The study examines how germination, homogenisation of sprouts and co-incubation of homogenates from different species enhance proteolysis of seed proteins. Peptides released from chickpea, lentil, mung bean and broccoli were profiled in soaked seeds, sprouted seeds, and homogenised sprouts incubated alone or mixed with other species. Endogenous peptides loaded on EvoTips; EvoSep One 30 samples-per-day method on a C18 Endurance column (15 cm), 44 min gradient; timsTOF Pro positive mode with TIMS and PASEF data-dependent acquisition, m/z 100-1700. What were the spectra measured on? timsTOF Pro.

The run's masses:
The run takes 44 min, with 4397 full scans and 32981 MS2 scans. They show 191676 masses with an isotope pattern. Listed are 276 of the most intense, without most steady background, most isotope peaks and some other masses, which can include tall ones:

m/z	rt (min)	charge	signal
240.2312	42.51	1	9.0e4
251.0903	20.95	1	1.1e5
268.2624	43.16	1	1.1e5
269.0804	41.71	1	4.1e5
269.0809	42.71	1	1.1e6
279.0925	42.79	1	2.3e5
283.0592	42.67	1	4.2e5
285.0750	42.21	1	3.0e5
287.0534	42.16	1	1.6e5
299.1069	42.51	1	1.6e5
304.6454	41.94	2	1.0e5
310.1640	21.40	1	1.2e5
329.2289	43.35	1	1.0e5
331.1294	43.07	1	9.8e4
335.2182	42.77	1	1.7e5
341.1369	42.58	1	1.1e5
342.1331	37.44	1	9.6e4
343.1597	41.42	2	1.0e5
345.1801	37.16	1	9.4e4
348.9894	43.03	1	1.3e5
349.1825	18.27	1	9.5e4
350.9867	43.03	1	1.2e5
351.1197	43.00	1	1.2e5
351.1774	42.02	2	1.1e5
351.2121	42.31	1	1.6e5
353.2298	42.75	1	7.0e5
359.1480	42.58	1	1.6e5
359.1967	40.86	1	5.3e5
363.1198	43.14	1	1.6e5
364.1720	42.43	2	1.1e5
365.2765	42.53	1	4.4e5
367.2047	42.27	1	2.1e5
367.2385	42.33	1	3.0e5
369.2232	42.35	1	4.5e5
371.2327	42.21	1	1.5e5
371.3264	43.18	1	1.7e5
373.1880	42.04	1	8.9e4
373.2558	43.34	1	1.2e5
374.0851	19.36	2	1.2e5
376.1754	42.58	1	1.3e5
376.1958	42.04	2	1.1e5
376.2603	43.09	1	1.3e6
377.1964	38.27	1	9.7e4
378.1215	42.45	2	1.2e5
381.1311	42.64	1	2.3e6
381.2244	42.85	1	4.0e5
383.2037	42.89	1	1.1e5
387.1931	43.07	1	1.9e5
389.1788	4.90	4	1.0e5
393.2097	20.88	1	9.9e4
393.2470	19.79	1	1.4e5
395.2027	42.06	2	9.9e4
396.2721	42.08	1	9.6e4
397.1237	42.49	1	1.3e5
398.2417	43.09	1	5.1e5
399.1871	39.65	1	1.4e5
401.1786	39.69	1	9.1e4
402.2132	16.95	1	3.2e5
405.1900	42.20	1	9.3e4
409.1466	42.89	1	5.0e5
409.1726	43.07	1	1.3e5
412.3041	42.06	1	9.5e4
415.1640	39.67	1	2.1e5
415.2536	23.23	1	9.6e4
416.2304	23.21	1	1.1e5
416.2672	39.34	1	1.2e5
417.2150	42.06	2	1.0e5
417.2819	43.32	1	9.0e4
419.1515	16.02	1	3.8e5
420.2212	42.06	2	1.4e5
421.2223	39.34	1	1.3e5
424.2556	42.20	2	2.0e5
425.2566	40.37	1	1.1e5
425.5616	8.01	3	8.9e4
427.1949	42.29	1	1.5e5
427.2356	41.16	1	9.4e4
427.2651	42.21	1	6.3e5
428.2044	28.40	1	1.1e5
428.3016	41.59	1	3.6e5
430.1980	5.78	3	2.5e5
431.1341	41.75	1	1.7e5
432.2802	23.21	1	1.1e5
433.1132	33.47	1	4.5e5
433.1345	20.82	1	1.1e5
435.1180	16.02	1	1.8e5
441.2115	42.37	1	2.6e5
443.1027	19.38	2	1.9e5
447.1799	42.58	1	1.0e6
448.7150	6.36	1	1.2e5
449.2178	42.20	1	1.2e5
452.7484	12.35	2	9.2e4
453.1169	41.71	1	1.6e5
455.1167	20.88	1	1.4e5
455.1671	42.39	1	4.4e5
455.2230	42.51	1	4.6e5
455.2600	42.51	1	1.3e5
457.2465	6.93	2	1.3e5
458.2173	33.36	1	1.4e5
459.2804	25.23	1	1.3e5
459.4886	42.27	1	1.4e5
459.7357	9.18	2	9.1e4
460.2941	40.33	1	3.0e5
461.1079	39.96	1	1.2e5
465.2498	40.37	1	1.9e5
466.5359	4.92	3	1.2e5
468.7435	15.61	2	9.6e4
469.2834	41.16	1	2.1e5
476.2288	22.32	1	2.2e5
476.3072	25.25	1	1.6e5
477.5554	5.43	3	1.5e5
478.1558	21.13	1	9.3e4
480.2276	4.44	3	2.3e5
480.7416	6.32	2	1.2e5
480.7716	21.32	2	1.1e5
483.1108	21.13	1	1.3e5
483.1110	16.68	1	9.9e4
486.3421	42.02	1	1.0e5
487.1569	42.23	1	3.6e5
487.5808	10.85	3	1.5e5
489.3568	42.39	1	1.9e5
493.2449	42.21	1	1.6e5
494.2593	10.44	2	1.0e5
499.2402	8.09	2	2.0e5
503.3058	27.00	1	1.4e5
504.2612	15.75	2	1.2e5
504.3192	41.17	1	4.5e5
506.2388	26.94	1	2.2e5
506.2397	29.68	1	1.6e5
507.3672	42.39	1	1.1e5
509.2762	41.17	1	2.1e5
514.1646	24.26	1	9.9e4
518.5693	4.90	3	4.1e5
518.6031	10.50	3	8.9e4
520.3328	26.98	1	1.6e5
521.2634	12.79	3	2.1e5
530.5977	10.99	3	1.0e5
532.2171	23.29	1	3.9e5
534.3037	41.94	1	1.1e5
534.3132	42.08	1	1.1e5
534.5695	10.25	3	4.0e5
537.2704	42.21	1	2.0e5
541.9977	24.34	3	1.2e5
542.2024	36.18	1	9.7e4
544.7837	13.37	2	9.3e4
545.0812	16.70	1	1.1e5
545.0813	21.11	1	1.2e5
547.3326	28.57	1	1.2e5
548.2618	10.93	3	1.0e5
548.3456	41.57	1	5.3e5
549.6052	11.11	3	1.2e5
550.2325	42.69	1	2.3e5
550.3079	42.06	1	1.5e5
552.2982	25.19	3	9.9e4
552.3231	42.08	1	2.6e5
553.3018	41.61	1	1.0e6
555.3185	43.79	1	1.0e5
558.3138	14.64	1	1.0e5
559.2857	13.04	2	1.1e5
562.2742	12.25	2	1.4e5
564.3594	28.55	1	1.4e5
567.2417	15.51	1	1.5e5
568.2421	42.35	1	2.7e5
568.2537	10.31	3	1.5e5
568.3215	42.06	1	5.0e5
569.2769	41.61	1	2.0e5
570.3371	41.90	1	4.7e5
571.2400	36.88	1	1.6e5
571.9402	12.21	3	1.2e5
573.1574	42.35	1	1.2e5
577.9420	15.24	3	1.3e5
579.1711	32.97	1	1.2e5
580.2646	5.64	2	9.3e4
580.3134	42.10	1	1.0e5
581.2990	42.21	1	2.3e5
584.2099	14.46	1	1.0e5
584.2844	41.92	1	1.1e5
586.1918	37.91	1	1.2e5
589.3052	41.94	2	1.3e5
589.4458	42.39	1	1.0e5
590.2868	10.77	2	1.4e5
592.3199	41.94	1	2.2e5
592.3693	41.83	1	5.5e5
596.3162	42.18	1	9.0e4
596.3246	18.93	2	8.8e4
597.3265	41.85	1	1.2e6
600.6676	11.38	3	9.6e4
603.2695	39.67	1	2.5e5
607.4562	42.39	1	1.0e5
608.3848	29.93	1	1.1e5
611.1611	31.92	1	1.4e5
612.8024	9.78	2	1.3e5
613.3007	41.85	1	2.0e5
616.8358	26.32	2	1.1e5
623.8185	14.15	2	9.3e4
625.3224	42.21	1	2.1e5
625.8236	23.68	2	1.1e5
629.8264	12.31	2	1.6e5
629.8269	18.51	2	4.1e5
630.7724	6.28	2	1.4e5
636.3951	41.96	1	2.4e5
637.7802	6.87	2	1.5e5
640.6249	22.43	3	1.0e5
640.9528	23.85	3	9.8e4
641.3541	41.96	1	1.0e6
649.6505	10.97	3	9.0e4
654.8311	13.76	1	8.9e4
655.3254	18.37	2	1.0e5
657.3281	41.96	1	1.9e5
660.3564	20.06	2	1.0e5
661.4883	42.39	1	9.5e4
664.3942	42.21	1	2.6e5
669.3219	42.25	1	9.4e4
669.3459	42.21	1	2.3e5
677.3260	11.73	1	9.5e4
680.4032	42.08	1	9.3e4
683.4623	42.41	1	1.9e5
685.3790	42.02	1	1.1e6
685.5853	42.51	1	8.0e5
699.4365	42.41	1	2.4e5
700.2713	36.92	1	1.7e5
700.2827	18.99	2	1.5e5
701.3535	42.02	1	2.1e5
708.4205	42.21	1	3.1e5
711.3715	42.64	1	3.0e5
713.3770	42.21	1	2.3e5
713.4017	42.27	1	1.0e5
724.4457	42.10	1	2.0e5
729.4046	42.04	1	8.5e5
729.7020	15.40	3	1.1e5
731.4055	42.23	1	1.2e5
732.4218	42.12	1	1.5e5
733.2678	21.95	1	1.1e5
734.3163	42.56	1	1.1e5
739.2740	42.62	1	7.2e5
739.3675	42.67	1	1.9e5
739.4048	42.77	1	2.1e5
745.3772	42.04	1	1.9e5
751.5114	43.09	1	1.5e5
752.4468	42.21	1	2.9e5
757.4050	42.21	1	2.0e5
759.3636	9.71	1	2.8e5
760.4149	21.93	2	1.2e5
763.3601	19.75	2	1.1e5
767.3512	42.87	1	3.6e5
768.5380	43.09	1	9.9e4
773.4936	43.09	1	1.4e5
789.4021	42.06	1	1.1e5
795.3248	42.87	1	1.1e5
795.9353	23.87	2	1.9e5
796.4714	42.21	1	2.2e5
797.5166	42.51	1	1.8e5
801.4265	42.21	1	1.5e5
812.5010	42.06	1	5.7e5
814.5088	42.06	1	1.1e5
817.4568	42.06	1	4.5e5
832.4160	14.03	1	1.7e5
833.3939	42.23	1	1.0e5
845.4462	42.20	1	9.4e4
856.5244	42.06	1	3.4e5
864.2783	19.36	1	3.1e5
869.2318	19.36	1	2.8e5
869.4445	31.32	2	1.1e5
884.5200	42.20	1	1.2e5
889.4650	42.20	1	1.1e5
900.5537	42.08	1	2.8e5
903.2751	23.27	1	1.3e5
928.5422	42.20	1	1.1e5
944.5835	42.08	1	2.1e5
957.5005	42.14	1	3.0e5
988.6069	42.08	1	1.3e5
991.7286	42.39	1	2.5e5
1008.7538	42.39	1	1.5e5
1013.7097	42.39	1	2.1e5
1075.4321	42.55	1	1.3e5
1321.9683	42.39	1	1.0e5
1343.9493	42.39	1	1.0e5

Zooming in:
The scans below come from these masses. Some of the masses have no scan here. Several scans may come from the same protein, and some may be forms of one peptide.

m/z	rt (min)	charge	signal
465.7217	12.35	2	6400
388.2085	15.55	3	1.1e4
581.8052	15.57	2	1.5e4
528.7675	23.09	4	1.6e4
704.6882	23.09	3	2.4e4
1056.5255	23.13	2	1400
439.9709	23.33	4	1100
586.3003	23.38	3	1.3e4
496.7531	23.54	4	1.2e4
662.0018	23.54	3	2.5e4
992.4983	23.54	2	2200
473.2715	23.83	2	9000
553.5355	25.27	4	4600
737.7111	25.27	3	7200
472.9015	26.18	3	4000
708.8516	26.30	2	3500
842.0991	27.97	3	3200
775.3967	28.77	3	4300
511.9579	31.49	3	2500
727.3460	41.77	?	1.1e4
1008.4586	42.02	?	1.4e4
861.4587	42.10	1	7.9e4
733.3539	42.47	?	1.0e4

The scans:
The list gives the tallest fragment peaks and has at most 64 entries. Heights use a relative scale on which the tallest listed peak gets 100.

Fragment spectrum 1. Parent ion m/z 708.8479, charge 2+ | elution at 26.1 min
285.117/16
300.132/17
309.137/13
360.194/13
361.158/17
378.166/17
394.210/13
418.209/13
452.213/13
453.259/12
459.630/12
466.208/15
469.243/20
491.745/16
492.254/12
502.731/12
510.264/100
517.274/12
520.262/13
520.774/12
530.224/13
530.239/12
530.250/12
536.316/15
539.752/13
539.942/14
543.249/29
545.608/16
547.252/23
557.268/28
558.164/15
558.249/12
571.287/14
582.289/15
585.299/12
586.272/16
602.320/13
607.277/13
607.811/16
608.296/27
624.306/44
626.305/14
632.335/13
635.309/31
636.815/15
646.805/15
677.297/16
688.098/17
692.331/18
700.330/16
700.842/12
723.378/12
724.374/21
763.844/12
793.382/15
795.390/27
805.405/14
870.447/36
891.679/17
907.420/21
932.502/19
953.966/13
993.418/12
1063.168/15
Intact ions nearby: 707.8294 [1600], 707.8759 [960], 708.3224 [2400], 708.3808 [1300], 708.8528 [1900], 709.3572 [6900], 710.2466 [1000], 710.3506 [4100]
Best hit: FGVNEFVNPKEH
Confidence: very strong
Alternatives: none found
Source protein: Alcohol dehydrogenase 1 (LOC101488883, A0A1S2YBZ6)
Peaks accounted for: 285.117 [y2], 510.264 [y4], 624.306 [y5], 723.378 [y6], 870.447 [y7], 557.268 [y9^2+], 635.309 [y11^2+], 418.209 [b4], 547.252 [b5], 793.382 [b7], 907.420 [b8], 492.254 [y4-18], 607.277 [y5-17], 626.305 [y11-18^2+], 530.224 [b5-17], 677.297 [b6-17], 700.330 [parent-17^2+]

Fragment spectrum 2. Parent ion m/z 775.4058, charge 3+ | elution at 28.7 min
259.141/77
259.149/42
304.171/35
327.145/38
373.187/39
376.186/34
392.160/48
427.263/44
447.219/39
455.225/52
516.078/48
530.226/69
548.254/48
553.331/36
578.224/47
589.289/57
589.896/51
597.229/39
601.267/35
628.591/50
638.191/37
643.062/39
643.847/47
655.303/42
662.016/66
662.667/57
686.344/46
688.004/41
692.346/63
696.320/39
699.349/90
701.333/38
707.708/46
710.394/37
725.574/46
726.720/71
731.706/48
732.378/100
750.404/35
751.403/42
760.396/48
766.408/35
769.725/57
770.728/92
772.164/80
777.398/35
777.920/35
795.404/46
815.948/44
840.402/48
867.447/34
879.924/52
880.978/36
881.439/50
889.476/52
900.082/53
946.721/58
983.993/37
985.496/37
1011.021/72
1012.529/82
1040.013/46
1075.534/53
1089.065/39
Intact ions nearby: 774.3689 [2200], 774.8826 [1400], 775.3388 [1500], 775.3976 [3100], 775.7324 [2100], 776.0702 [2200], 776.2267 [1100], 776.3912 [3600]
Best hit: FGVNEFVNPKEHDKPVQQVI
Confidence: strong
Alternatives: none found
Source protein: Alcohol dehydrogenase 1 (LOC101488883, A0A1S2YBZ6)
Peaks accounted for: 766.408 [y13^2+], 815.948 [y14^2+], 889.476 [y15^2+], 1011.021 [y17^2+], 1089.065 [y19^2+], 304.171 [b3], 880.978 [y15-17^2+], 530.226 [b5-17], 769.725 [parent-17^3+]

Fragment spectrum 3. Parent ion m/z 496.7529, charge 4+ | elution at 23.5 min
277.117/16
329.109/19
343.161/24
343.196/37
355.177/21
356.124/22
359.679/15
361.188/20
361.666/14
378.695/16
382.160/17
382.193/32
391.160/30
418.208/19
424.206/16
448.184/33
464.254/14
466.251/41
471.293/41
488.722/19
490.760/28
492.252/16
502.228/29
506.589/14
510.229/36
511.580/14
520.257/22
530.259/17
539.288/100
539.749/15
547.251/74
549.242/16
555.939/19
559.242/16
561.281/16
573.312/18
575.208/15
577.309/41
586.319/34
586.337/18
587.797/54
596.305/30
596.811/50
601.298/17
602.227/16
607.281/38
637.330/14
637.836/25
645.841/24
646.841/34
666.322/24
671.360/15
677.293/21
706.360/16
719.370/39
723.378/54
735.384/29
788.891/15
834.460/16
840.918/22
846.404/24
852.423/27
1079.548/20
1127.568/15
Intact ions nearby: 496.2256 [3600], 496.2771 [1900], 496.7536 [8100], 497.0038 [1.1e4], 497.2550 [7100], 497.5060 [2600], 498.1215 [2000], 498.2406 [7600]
Relative to scan 2, this peptide measures about 340.21 Da lighter. Moved by the same mass, divided by the ion's charge: scan 2's y13^2+ to 596.305 (y10^2+ here), y14^2+ to 645.841 (y11^2+ here), y15^2+ to 719.370 (y12^2+ here), y17^2+ to 840.918 (y14^2+ here).
Best hit: FGVNEFVNPKEHDKPVQ
Confidence: very strong
Alternatives: none found
Source protein: Alcohol dehydrogenase 1 (LOC101488883, A0A1S2YBZ6)
Peaks accounted for: 343.196 [y3], 471.293 [y4], 586.319 [y5], 723.378 [y6], 852.423 [y7], 490.760 [y8^2+], 539.288 [y9^2+], 596.305 [y10^2+], 645.841 [y11^2+], 719.370 [y12^2+], 840.918 [y14^2+], 418.208 [b4], 547.251 [b5], 587.797 [y10-17^2+], 637.330 [y11-17^2+], 677.293 [b6-17], 492.252 [parent-18^4+], 343.161 [internal VNE], 361.188 [internal FVN], 391.160 [internal NEF], 510.229 [internal KEHD], 607.281 [internal PKEHD]

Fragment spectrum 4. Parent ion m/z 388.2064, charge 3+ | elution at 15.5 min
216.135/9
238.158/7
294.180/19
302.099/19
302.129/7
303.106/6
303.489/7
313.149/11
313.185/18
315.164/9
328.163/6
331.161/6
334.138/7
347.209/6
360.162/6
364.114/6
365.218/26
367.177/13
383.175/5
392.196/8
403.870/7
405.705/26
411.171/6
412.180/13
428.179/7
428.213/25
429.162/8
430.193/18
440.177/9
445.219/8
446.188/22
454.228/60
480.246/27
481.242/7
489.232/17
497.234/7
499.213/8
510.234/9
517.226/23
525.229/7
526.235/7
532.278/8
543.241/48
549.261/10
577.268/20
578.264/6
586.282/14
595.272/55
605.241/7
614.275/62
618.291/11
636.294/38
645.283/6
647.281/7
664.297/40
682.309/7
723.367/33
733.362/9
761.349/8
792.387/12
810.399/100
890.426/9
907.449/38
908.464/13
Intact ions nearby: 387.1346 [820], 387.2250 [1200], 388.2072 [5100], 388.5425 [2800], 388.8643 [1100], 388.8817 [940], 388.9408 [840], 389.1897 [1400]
Best hit: VGVPSKDDAFK
Confidence: very strong
Alternatives: none found
Source protein: Alcohol dehydrogenase 1 (LOC101488883, A0A1S2YBZ6)
Peaks accounted for: 294.180 [y2], 365.218 [y3], 480.246 [y4], 595.272 [y5], 723.367 [y6], 810.399 [y7], 405.705 [y7^2+], 907.449 [y8], 454.228 [y8^2+], 532.278 [y10^2+], 347.209 [y3-18], 577.268 [y5-18], 792.387 [y7-18], 890.426 [y8-17], 445.219 [y8-18^2+], 238.158 [b3-18], 216.135 [internal SK], 302.099 [internal DDA], 313.149 [internal SKD-18], 313.185 [internal PSK], 331.161 [internal SKD], 334.138 [internal DAF], 428.213 [internal PSKD], 430.193 [internal KDDA], 446.188 [internal SKDD], 543.241 [internal PSKDD], 614.275 [internal PSKDDA]

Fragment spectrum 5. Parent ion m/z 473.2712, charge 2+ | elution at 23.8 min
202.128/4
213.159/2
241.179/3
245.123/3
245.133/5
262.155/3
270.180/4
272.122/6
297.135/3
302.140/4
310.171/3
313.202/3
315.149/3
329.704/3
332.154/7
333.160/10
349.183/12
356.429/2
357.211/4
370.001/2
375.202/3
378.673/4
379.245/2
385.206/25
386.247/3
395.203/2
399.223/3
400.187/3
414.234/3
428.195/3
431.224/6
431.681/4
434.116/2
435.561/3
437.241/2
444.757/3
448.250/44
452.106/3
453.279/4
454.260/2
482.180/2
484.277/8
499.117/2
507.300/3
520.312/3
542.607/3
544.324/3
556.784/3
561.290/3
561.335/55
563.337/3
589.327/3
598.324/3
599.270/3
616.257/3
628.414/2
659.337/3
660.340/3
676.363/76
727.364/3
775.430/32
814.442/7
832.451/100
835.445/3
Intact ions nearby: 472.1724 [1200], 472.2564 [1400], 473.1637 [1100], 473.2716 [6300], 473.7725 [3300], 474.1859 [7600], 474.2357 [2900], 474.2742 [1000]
Best hit: IGVDLVSSR
Confidence: very strong
Alternatives: none found
Source protein: Alcohol dehydrogenase 1 (LOC101488883, A0A1S2YBZ6)
Peaks accounted for: 262.155 [y2], 349.183 [y3], 448.250 [y4], 561.335 [y5], 676.363 [y6], 775.430 [y7], 832.451 [y8], 270.180 [b3], 385.206 [b4], 245.123 [y2-17], 332.154 [y3-17], 431.224 [y4-17], 659.337 [y6-17], 814.442 [y8-18], 357.211 [a4], 213.159 [internal LV], 272.122 [internal GVD]

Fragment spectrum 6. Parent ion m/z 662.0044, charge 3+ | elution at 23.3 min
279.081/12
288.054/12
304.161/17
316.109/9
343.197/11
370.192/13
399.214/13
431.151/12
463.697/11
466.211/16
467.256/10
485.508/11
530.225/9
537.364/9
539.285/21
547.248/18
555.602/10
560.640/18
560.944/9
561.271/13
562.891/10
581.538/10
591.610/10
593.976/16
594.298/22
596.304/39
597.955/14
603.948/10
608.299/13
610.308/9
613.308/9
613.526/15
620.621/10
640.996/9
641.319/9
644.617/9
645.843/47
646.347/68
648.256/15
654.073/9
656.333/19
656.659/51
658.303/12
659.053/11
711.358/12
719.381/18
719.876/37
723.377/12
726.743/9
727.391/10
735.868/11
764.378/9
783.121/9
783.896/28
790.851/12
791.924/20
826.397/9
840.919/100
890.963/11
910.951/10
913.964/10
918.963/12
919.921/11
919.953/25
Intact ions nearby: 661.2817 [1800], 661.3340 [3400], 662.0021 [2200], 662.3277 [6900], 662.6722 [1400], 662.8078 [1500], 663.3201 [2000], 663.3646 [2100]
Same neutral mass as scan 3, in a different charge state and at about the same time. Recurring here: scan 3's b5, y3, y6, y9^2+, y10^2+, y11^2+, y12^2+ and y14^2+.
Best hit: FGVNEFVNPKEHDKPVQ
Confidence: very strong
Alternatives: none found
Source protein: Alcohol dehydrogenase 1 (LOC101488883, A0A1S2YBZ6)
Peaks accounted for: 343.197 [y3], 723.377 [y6], 539.285 [y9^2+], 596.304 [y10^2+], 645.843 [y11^2+], 719.381 [y12^2+], 783.896 [y13^2+], 840.919 [y14^2+], 918.963 [y16^2+], 304.161 [b3], 547.248 [b5], 530.225 [b5-17], 910.951 [b16-17^2+], 656.333 [parent-17^3+], 646.347 [y11^2+ M+1]

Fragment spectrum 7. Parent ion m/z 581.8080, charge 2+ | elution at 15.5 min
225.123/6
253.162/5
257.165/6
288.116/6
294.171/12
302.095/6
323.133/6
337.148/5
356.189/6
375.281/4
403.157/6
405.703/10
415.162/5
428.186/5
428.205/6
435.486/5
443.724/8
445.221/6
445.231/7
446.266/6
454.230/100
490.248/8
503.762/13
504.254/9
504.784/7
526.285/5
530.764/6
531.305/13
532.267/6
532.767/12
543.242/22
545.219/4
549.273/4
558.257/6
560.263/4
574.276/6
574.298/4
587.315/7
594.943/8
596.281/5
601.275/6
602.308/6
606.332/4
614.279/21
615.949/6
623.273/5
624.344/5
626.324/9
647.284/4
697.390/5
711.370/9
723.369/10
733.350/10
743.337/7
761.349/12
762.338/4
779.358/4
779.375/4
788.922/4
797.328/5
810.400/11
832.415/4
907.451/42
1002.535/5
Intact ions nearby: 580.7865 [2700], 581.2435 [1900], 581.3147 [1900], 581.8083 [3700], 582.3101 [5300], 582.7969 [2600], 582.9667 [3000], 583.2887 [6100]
The same neutral mass as scan 4, at another charge and at about the same time. Recurring here: that scan's y6, y7, y7^2+, y8 and y8^2+.
Best hit: VGVPSKDDAFK
Confidence: very strong
Alternatives: none found
Source protein: Alcohol dehydrogenase 1 (LOC101488883, A0A1S2YBZ6)
Peaks accounted for: 723.369 [y6], 810.400 [y7], 405.703 [y7^2+], 907.451 [y8], 454.230 [y8^2+], 503.762 [y9^2+], 445.221 [y8-18^2+], 543.242 [internal PSKDD], 614.279 [internal PSKDDA]

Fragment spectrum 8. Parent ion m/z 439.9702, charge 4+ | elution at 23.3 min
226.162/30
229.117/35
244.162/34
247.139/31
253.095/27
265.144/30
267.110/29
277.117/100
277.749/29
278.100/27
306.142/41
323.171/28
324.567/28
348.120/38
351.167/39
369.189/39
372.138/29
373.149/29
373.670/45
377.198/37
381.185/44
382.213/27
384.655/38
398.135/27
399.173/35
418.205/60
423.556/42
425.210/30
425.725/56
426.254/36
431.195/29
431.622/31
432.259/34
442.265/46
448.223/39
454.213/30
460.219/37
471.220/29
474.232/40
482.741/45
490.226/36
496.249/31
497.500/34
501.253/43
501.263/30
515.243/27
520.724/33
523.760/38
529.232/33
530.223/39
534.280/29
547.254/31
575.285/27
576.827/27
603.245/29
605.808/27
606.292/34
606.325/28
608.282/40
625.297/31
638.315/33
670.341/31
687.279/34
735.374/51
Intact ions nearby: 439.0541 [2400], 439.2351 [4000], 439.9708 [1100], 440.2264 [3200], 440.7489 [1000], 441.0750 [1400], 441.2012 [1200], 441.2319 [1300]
Compared with scan 3, the neutral mass is about 227.13 Da lighter. Recurring here: that scan's b4 and b5. Moved by the same mass, divided by the ion's charge: that scan's y4 to 244.162 (y2 here), y6 to 496.249 (y4 here), y7 to 625.297 (y5 here), y8^2+ to 377.198 (y6^2+ here), y9^2+ to 425.725 (y7^2+ here).
Best hit: FGVNEFVNPKEHDKP
Confidence: very strong
Alternatives: none found
Source protein: Alcohol dehydrogenase 1 (LOC101488883, A0A1S2YBZ6)
Peaks accounted for: 244.162 [y2], 496.249 [y4], 625.297 [y5], 377.198 [y6^2+], 425.725 [y7^2+], 482.741 [y8^2+], 605.808 [y10^2+], 670.341 [y11^2+], 418.205 [b4], 547.254 [b5], 735.374 [y6-18], 474.232 [y8-17^2+], 523.760 [y9-17^2+], 529.232 [b5-18], 530.223 [b5-17], 381.185 [internal HDK], 490.226 [internal VNEF]

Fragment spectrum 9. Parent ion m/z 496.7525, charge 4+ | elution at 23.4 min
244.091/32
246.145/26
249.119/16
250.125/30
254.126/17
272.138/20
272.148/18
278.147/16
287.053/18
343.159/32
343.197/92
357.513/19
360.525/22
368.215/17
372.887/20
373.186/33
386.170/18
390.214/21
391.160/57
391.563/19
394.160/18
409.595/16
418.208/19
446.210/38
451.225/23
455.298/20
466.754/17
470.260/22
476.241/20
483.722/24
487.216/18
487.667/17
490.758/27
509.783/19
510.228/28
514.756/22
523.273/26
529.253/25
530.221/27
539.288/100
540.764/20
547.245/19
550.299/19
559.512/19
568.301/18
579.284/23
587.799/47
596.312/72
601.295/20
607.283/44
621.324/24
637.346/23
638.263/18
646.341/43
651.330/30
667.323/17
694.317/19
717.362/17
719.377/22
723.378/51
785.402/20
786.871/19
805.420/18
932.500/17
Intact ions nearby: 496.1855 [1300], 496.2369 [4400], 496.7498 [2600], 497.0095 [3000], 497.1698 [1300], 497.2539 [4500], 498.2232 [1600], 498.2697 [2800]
The same precursor as scan 3 and at about the same time. Recurring here: scan 3's b4, b5, y3, y6, y8^2+, y9^2+, y10^2+ and y12^2+.
Best hit: FGVNEFVNPKEHDKPVQ
Confidence: very strong
Alternatives: none found
Source protein: Alcohol dehydrogenase 1 (LOC101488883, A0A1S2YBZ6)
Peaks accounted for: 246.145 [y2], 343.197 [y3], 723.378 [y6], 490.758 [y8^2+], 539.288 [y9^2+], 596.312 [y10^2+], 719.377 [y12^2+], 418.208 [b4], 547.245 [b5], 694.317 [b6], 587.799 [y10-17^2+], 530.221 [b5-17], 390.214 [a4], 343.159 [internal VNE], 391.160 [internal NEF], 510.228 [internal KEHD], 607.283 [internal PKEHD]

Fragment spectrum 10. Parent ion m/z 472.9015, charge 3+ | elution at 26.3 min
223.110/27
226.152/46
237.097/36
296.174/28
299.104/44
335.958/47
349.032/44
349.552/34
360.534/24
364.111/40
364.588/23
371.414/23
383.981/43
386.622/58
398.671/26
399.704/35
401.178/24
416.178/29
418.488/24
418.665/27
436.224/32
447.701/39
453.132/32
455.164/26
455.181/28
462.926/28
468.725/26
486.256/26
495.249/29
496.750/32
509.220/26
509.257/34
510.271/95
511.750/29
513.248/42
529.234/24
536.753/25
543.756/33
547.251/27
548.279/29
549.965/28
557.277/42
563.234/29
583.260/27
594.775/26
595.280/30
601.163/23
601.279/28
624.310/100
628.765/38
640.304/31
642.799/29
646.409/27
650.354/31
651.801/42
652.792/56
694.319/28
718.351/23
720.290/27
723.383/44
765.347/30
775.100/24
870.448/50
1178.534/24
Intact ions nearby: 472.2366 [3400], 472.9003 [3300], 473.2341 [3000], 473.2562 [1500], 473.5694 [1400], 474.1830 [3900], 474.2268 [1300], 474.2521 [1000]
The same neutral mass as scan 1, at another charge and at about the same time. Shared peaks include that scan's b5, y4, y5, y6 and y7.
Best hit: FGVNEFVNPKEH
Confidence: strong
Alternatives: none found
Source protein: Alcohol dehydrogenase 1 (LOC101488883, A0A1S2YBZ6)
Peaks accounted for: 510.271 [y4], 624.310 [y5], 723.383 [y6], 870.448 [y7], 547.251 [b5], 694.319 [b6], 401.178 [b4-17]

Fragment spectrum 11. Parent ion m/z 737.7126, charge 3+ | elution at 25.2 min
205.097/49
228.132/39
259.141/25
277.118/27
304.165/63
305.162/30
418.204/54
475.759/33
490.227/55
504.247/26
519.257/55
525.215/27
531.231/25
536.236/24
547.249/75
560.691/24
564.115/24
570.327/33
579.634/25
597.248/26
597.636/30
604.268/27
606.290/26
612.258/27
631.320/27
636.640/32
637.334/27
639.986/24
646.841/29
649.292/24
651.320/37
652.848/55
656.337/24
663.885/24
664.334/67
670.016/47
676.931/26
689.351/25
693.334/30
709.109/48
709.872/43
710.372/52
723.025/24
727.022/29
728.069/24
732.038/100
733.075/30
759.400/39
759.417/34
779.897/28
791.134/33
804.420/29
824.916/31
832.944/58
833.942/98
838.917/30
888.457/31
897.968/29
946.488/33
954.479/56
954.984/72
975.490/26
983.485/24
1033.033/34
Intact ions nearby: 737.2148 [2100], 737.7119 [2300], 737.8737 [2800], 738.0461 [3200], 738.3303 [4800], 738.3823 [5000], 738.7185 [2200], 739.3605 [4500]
Compared with scan 2, this peptide measures about 113.08 Da lighter. The peaks in common include scan 2's b3. Shifted by that mass, divided by the ion's charge: scan 2's y13^2+ to 709.872 (y12^2+ here), y14^2+ to 759.400 (y13^2+ here), y15^2+ to 832.944 (y14^2+ here), y17^2+ to 954.479 (y16^2+ here).
Best hit: FGVNEFVNPKEHDKPVQQV
Confidence: very strong
Alternatives: none found
Source protein: Alcohol dehydrogenase 1 (LOC101488883, A0A1S2YBZ6)
Peaks accounted for: 570.327 [y5], 475.759 [y8^2+], 652.848 [y11^2+], 709.872 [y12^2+], 759.400 [y13^2+], 832.944 [y14^2+], 954.479 [y16^2+], 205.097 [b2], 304.165 [b3], 418.204 [b4], 547.249 [b5], 631.320 [b11^2+], 983.485 [b17^2+], 228.132 [y2-18], 888.457 [y15-18^2+], 519.257 [a5], 732.038 [parent-17^3+], 490.227 [internal VNEF], 710.372 [y12^2+ M+1], 954.984 [y16^2+ M+1]

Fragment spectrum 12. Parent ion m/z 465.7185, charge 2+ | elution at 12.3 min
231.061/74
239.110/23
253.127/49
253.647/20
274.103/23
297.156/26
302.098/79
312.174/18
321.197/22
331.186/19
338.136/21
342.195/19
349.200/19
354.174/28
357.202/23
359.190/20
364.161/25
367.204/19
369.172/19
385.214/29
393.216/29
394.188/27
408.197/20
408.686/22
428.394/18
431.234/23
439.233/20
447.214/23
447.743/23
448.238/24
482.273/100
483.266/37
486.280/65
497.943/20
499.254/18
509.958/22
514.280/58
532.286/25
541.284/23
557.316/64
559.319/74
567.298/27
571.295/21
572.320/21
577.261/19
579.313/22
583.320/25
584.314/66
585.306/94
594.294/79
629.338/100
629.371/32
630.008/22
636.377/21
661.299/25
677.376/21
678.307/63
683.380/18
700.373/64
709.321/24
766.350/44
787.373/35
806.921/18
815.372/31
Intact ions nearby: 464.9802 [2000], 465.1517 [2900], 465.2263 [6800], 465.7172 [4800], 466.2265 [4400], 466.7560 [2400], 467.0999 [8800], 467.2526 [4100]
Best hit: DDAFKTHP
Confidence: very strong
Alternatives: none found
Source protein: Alcohol dehydrogenase 1 (LOC101488883, A0A1S2YBZ6)
Peaks accounted for: 253.127 [y2], 354.174 [y3], 482.273 [y4], 629.338 [y5], 700.373 [y6], 231.061 [b2], 302.098 [b3], 577.261 [b5], 678.307 [b6], 815.372 [b7], 274.103 [a3], 787.373 [a7], 514.280 [internal FKTH]

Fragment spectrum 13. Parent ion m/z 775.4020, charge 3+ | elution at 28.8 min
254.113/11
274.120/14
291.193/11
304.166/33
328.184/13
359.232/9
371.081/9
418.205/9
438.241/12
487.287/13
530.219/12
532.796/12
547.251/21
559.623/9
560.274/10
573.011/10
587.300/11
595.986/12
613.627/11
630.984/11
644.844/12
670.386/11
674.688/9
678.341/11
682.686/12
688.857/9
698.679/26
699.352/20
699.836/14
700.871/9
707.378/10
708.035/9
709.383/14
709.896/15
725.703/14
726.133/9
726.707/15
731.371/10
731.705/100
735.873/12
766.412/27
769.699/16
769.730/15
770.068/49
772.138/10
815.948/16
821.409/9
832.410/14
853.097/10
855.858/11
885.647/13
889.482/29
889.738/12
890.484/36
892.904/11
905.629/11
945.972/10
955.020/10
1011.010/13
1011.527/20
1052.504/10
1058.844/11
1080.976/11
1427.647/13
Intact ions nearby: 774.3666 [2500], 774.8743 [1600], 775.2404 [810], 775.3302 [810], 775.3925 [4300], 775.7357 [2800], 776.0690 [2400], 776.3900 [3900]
The same precursor as scan 2 and at about the same time. Shared peaks include that scan's b3, y13^2+, y14^2+, y15^2+ and y17^2+.
Best hit: FGVNEFVNPKEHDKPVQQVI
Confidence: very strong
Alternatives: none found
Source protein: Alcohol dehydrogenase 1 (LOC101488883, A0A1S2YBZ6)
Peaks accounted for: 359.232 [y3], 487.287 [y4], 709.383 [y12^2+], 766.412 [y13^2+], 815.948 [y14^2+], 889.482 [y15^2+], 1011.010 [y17^2+], 707.378 [y18^3+], 304.166 [b3], 418.205 [b4], 547.251 [b5], 699.836 [b12^2+], 821.409 [b14^2+], 700.871 [y12-17^2+], 530.219 [b5-17], 769.730 [parent-17^3+]

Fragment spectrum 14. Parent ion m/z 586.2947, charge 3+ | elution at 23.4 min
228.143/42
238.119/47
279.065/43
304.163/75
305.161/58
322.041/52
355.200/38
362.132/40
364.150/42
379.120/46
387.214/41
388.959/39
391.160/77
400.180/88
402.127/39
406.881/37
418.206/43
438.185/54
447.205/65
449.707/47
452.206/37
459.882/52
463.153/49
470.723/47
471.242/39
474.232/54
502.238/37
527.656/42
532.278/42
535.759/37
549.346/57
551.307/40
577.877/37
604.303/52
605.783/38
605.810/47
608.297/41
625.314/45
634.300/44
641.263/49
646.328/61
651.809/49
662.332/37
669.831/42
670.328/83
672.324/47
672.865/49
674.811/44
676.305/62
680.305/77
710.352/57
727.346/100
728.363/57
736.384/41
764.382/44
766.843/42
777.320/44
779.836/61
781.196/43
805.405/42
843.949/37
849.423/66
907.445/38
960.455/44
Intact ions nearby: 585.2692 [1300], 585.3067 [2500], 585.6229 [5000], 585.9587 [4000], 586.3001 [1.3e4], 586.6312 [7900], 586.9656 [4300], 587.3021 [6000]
Same neutral mass as scan 8, at another charge and at about the same time. Shared peaks include scan 8's b4, y10^2+ and y11^2+.
Best hit: FGVNEFVNPKEHDKP
Confidence: moderate
Alternatives: none found
Source protein: Alcohol dehydrogenase 1 (LOC101488883, A0A1S2YBZ6), if the peptide is right
Peaks accounted for: 532.278 [y9^2+], 605.810 [y10^2+], 670.328 [y11^2+], 727.346 [y12^2+], 805.405 [y14^2+], 304.163 [b3], 418.206 [b4], 907.445 [b8], 474.232 [y8-17^2+], 676.305 [b6-18]

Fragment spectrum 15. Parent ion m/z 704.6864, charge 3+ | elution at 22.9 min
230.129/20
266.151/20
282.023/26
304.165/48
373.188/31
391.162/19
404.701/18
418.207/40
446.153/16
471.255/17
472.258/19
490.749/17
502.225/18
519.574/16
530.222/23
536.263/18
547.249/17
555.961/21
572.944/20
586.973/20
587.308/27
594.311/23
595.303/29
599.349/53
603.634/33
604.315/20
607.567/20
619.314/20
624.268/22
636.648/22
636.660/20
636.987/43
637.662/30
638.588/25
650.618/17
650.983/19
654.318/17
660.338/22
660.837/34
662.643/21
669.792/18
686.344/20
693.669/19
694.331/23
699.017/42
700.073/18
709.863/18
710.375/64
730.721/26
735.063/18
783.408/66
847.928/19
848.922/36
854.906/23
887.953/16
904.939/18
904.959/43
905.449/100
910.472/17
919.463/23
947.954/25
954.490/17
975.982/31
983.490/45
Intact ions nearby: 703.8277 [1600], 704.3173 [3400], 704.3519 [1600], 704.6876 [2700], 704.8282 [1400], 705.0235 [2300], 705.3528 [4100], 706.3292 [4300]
Compared with scan 11, this peptide measures about 99.08 Da lighter. The peaks in common include scan 11's b3, b4, b5 and b17^2+. Shifted by that mass, divided by the ion's charge: that scan's y5 to 471.255 (y4 here), y12^2+ to 660.338 (y11^2+ here), y13^2+ to 709.863 (y12^2+ here), y14^2+ to 783.408 (y13^2+ here), y16^2+ to 904.959 (y15^2+ here).
Best hit: FGVNEFVNPKEHDKPVQQ
Confidence: very strong
Alternatives: none found
Source protein: Alcohol dehydrogenase 1 (LOC101488883, A0A1S2YBZ6)
Peaks accounted for: 471.255 [y4], 599.349 [y5], 490.749 [y8^2+], 660.338 [y11^2+], 709.863 [y12^2+], 783.408 [y13^2+], 847.928 [y14^2+], 904.959 [y15^2+], 603.634 [y15^3+], 954.490 [y16^2+], 636.660 [y16^3+], 304.165 [b3], 418.207 [b4], 547.249 [b5], 919.463 [b16^2+], 983.490 [b17^2+], 594.311 [y10-18^2+], 530.222 [b5-17], 910.472 [b16-18^2+], 699.017 [parent-17^3+], 391.162 [internal NEF], 660.837 [y11^2+ M+1]

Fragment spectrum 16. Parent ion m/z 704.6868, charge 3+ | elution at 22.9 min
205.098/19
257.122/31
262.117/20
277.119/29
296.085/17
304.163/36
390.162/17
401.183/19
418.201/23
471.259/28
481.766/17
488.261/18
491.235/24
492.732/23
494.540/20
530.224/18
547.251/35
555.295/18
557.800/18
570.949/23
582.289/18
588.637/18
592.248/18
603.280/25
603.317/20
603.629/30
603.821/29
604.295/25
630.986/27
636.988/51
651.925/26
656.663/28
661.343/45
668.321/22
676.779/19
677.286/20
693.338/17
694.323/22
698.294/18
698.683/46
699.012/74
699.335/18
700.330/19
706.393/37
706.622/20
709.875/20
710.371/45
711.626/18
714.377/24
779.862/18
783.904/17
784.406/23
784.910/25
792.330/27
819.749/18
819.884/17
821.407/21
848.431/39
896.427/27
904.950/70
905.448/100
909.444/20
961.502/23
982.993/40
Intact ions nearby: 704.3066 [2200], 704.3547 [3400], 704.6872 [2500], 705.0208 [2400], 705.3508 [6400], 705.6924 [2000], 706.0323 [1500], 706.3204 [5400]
The same precursor as scan 15 and at about the same time. Recurring here: that scan's b3, b4, b5, y4, y12^2+ and y15^2+.
Best hit: FGVNEFVNPKEHDKPVQQ
Confidence: very strong
Alternatives: none found
Source protein: Alcohol dehydrogenase 1 (LOC101488883, A0A1S2YBZ6)
Peaks accounted for: 471.259 [y4], 714.377 [y6], 603.317 [y10^2+], 709.875 [y12^2+], 904.950 [y15^2+], 982.993 [y17^2+], 205.098 [b2], 304.163 [b3], 418.201 [b4], 547.251 [b5], 694.323 [b6], 821.407 [b14^2+], 257.122 [y2-18], 896.427 [y15-17^2+], 401.183 [b4-17], 530.224 [b5-17], 677.286 [b6-17], 698.683 [parent-18^3+], 699.012 [parent-17^3+], 603.821 [y10^2+ M+1], 905.448 [y15^2+ M+1]

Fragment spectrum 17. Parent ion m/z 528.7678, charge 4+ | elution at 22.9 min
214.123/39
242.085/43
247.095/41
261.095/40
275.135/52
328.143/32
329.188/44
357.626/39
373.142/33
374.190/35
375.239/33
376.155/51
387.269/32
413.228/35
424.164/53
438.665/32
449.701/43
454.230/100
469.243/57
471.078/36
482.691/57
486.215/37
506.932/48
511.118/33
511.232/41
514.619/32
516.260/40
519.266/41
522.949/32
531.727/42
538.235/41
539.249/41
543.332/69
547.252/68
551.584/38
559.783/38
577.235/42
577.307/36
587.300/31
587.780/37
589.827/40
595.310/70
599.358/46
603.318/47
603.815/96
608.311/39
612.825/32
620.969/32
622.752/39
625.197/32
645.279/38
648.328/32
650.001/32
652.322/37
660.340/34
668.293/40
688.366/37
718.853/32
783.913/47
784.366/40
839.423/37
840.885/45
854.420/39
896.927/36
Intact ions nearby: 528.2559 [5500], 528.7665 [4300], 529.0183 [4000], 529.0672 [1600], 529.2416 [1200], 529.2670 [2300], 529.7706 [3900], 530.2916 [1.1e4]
The same neutral mass as scan 15, at another charge and at about the same time. Shared peaks include that scan's b5, y5 and y11^2+.
Best hit: FGVNEFVNPKEHDKPVQQ
Confidence: strong
Alternatives: none found
Source protein: Alcohol dehydrogenase 1 (LOC101488883, A0A1S2YBZ6)
Peaks accounted for: 275.135 [y2], 599.358 [y5], 603.318 [y10^2+], 660.340 [y11^2+], 547.252 [b5], 454.230 [y4-17], 839.423 [y14-17^2+]

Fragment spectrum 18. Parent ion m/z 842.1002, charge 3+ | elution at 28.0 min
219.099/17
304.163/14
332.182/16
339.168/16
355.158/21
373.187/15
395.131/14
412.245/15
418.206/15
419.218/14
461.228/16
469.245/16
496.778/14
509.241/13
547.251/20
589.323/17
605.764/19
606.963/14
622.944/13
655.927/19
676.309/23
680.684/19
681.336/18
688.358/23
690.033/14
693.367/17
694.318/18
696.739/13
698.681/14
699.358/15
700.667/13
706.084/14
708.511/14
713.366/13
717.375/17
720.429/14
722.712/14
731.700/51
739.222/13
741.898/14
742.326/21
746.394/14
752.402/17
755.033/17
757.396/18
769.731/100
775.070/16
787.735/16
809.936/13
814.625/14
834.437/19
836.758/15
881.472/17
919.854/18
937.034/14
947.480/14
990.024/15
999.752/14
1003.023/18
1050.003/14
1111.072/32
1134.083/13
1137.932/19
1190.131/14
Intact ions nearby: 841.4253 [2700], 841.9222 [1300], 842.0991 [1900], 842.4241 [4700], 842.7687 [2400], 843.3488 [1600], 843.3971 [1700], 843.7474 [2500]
Against scan 13, this peptide measures about 200.09 Da heavier. The peaks in common include that scan's b3, b4 and b5. Moved by the same mass, divided by the ion's charge: scan 13's y17^2+ to 1111.072 (y19^2+ here).
Best hit: FGVNEFVNPKEHDKPVQQVIAE
Confidence: moderate
Alternatives: none found
Source protein: Alcohol dehydrogenase 1 (LOC101488883, A0A1S2YBZ6), if the peptide is right
Peaks accounted for: 219.099 [y2], 332.182 [y3], 1111.072 [y19^2+], 304.163 [b3], 418.206 [b4], 547.251 [b5], 694.318 [b6], 688.358 [y12-17^2+], 752.402 [y13-17^2+], 676.309 [b6-18]

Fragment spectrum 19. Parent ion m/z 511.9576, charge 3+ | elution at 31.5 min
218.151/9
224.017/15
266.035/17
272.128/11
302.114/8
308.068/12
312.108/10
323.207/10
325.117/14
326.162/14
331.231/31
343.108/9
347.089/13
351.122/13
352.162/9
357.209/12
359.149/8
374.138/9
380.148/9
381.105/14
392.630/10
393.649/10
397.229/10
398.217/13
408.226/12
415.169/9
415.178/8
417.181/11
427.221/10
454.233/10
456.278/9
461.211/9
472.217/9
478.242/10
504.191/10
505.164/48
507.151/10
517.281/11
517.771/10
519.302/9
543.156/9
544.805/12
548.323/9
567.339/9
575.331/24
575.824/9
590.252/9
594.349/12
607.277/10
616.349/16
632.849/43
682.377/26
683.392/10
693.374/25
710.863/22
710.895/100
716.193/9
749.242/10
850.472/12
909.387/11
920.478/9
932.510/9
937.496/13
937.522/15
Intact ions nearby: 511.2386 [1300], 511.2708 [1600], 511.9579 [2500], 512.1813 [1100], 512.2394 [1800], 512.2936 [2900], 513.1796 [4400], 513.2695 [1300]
Best hit: IGVDLVSSRFELAK
Confidence: very strong
Alternatives: none found
Source protein: Alcohol dehydrogenase 1 (LOC101488883, A0A1S2YBZ6)
Peaks accounted for: 218.151 [y2], 331.231 [y3], 850.472 [y7], 937.522 [y8], 575.331 [y10^2+], 632.849 [y11^2+], 682.377 [y12^2+], 710.895 [y13^2+], 920.478 [y8-17], 478.242 [internal SSRF]

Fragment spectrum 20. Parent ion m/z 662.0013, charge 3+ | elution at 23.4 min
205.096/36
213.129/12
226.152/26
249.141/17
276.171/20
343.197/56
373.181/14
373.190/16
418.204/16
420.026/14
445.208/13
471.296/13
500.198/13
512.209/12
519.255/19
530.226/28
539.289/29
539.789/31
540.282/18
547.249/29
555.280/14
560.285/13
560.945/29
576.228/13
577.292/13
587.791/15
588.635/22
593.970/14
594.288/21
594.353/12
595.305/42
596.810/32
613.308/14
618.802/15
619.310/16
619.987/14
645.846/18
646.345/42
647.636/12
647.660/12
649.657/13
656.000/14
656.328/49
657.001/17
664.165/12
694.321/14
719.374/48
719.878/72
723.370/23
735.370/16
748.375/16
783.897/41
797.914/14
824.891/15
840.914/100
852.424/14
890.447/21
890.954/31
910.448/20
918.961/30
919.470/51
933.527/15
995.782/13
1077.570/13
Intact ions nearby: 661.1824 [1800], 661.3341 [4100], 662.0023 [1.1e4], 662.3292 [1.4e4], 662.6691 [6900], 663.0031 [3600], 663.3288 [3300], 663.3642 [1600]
The same neutral mass as scan 3, in a different charge state and at about the same time. Recurring here: scan 3's y3, y4, y6, y7, y9^2+, y11^2+, y12^2+ and y14^2+.
Best hit: FGVNEFVNPKEHDKPVQ
Confidence: very strong
Alternatives: none found
Source protein: Alcohol dehydrogenase 1 (LOC101488883, A0A1S2YBZ6)
Peaks accounted for: 343.197 [y3], 471.296 [y4], 723.370 [y6], 852.424 [y7], 1077.570 [y9], 539.289 [y9^2+], 645.846 [y11^2+], 719.374 [y12^2+], 783.897 [y13^2+], 840.914 [y14^2+], 560.945 [y14^3+], 890.447 [y15^2+], 593.970 [y15^3+], 918.961 [y16^2+], 205.096 [b2], 418.204 [b4], 547.249 [b5], 694.321 [b6], 919.470 [b16^2+], 587.791 [y10-17^2+], 530.226 [b5-17], 910.448 [b16-18^2+], 276.171 [a3], 519.255 [a5], 656.000 [parent-18^3+], 656.328 [parent-17^3+], 226.152 [internal PK], 539.789 [y9^2+ M+1], 719.878 [y12^2+ M+1], 890.954 [y15^2+ M+1]

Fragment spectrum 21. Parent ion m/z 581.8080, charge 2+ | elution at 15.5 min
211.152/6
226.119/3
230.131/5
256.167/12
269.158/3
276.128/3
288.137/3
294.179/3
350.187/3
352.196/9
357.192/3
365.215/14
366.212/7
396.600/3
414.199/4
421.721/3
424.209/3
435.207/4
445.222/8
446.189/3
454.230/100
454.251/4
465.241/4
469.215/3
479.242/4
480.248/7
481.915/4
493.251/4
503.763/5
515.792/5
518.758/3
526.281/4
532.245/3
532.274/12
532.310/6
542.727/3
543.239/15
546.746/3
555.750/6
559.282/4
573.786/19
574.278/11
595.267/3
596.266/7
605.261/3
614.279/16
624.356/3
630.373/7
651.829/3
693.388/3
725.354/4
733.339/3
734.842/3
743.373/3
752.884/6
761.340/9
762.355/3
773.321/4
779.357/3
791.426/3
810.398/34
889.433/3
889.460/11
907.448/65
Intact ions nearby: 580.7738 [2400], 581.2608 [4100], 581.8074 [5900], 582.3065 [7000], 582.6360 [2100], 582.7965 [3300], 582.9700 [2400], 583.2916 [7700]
The same precursor as scan 7 and at about the same time. The peaks in common include scan 7's y7, y8, y8^2+ and y9^2+.
Best hit: VGVPSKDDAFK
Confidence: very strong
Alternatives: none found
Source protein: Alcohol dehydrogenase 1 (LOC101488883, A0A1S2YBZ6)
Peaks accounted for: 294.179 [y2], 365.215 [y3], 480.248 [y4], 595.267 [y5], 810.398 [y7], 907.448 [y8], 454.230 [y8^2+], 503.763 [y9^2+], 532.274 [y10^2+], 256.167 [b3], 889.433 [y8-18], 445.222 [y8-18^2+], 446.189 [internal SKDD], 543.239 [internal PSKDD], 614.279 [internal PSKDDA]

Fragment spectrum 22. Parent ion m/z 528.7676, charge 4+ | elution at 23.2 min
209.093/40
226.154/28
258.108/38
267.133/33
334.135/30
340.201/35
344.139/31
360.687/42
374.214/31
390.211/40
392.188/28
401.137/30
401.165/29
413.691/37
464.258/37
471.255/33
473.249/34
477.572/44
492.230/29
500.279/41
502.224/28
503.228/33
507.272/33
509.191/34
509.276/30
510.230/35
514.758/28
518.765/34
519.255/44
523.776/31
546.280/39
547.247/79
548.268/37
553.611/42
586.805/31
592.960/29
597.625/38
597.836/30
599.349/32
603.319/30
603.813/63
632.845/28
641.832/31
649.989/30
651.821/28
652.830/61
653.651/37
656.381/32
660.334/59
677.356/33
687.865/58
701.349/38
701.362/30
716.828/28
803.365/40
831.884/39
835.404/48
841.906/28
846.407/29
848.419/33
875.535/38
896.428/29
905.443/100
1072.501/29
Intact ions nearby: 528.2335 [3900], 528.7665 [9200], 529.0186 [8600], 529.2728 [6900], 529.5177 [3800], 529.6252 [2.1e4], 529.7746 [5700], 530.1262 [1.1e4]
The same precursor as scan 17 and at about the same time. Shared peaks include that scan's b5, y5, y10^2+ and y11^2+.
Best hit: FGVNEFVNPKEHDKPVQQ
Confidence: strong
Alternatives: none found
Source protein: Alcohol dehydrogenase 1 (LOC101488883, A0A1S2YBZ6)
Peaks accounted for: 471.255 [y4], 599.349 [y5], 603.319 [y10^2+], 660.334 [y11^2+], 547.247 [b5], 258.108 [y2-17], 546.280 [y9-17^2+], 651.821 [y11-17^2+], 701.362 [y12-17^2+], 896.428 [y15-17^2+], 519.255 [a5]

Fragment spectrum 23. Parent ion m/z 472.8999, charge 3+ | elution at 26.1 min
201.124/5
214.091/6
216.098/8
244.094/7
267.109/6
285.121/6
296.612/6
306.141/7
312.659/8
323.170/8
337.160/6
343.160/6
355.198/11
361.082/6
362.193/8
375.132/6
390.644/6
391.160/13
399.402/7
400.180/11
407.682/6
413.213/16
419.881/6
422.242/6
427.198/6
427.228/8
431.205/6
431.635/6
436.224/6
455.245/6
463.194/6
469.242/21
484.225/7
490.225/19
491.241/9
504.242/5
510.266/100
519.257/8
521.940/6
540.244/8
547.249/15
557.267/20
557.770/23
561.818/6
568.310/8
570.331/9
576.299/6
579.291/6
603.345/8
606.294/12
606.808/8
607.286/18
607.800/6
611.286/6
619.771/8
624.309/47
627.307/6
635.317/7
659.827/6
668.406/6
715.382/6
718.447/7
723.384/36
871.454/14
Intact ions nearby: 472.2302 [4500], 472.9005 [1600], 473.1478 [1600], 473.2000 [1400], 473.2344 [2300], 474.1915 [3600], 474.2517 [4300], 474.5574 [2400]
The same neutral mass as scan 1, in a different charge state and at about the same time. The peaks in common include scan 1's b5, y2, y4, y5, y6, y9^2+ and y11^2+.
Best hit: FGVNEFVNPKEH
Confidence: very strong
Alternatives: none found
Source protein: Alcohol dehydrogenase 1 (LOC101488883, A0A1S2YBZ6)
Peaks accounted for: 285.121 [y2], 413.213 [y3], 510.266 [y4], 624.309 [y5], 312.659 [y5^2+], 723.384 [y6], 362.193 [y6^2+], 557.267 [y9^2+], 606.808 [y10^2+], 635.317 [y11^2+], 547.249 [b5], 267.109 [y2-18], 606.294 [y5-18], 607.286 [y5-17], 491.241 [y8-18^2+], 519.257 [a5], 216.098 [internal NE-28], 244.094 [internal NE], 343.160 [internal VNE], 355.198 [internal PKE], 391.160 [internal NEF], 400.180 [internal GVNE], 469.242 [internal NPKE], 557.770 [y9^2+ M+1]

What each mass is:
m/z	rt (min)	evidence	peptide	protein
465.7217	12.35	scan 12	DDAFKTHP	Alcohol dehydrogenase 1 (A0A1S2YBZ6)
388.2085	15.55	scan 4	VGVPSKDDAFK	Alcohol dehydrogenase 1 (A0A1S2YBZ6)
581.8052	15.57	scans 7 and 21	VGVPSKDDAFK	Alcohol dehydrogenase 1 (A0A1S2YBZ6)
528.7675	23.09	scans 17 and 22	FGVNEFVNPKEHDKPVQQ	Alcohol dehydrogenase 1 (A0A1S2YBZ6)
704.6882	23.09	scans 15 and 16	FGVNEFVNPKEHDKPVQQ	Alcohol dehydrogenase 1 (A0A1S2YBZ6)
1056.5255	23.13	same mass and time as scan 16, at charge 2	FGVNEFVNPKEHDKPVQQ	Alcohol dehydrogenase 1 (A0A1S2YBZ6)
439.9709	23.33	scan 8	FGVNEFVNPKEHDKP	Alcohol dehydrogenase 1 (A0A1S2YBZ6)
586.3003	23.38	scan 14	FGVNEFVNPKEHDKP (uncertain)	Alcohol dehydrogenase 1 (A0A1S2YBZ6), if the peptide is right
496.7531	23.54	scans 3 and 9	FGVNEFVNPKEHDKPVQ	Alcohol dehydrogenase 1 (A0A1S2YBZ6)
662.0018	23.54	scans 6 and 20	FGVNEFVNPKEHDKPVQ	Alcohol dehydrogenase 1 (A0A1S2YBZ6)
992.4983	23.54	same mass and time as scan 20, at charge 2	FGVNEFVNPKEHDKPVQ	Alcohol dehydrogenase 1 (A0A1S2YBZ6)
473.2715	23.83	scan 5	IGVDLVSSR	Alcohol dehydrogenase 1 (A0A1S2YBZ6)
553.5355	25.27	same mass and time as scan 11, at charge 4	FGVNEFVNPKEHDKPVQQV	Alcohol dehydrogenase 1 (A0A1S2YBZ6)
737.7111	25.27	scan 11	FGVNEFVNPKEHDKPVQQV	Alcohol dehydrogenase 1 (A0A1S2YBZ6)
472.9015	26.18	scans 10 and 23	FGVNEFVNPKEH	Alcohol dehydrogenase 1 (A0A1S2YBZ6)
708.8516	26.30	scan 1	FGVNEFVNPKEH	Alcohol dehydrogenase 1 (A0A1S2YBZ6)
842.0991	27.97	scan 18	FGVNEFVNPKEHDKPVQQVIAE (uncertain)	Alcohol dehydrogenase 1 (A0A1S2YBZ6), if the peptide is right
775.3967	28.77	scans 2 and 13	FGVNEFVNPKEHDKPVQQVI	Alcohol dehydrogenase 1 (A0A1S2YBZ6)
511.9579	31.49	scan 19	IGVDLVSSRFELAK	Alcohol dehydrogenase 1 (A0A1S2YBZ6)
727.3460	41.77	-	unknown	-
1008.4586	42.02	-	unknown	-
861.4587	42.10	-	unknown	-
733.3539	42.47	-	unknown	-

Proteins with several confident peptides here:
- Scans 1, 2, 3, 4, 5, 6, 7, 8, 9, 10, 11, 12, 13, 15, 16, 17, 19, 20, 21, 22 and 23: 10 peptides of Alcohol dehydrogenase 1 (LOC101488883, A0A1S2YBZ6). These scans cover residues 224-237, 239-258 and 296-309 of its 380 residues. Scans 14 and 18 may belong here too.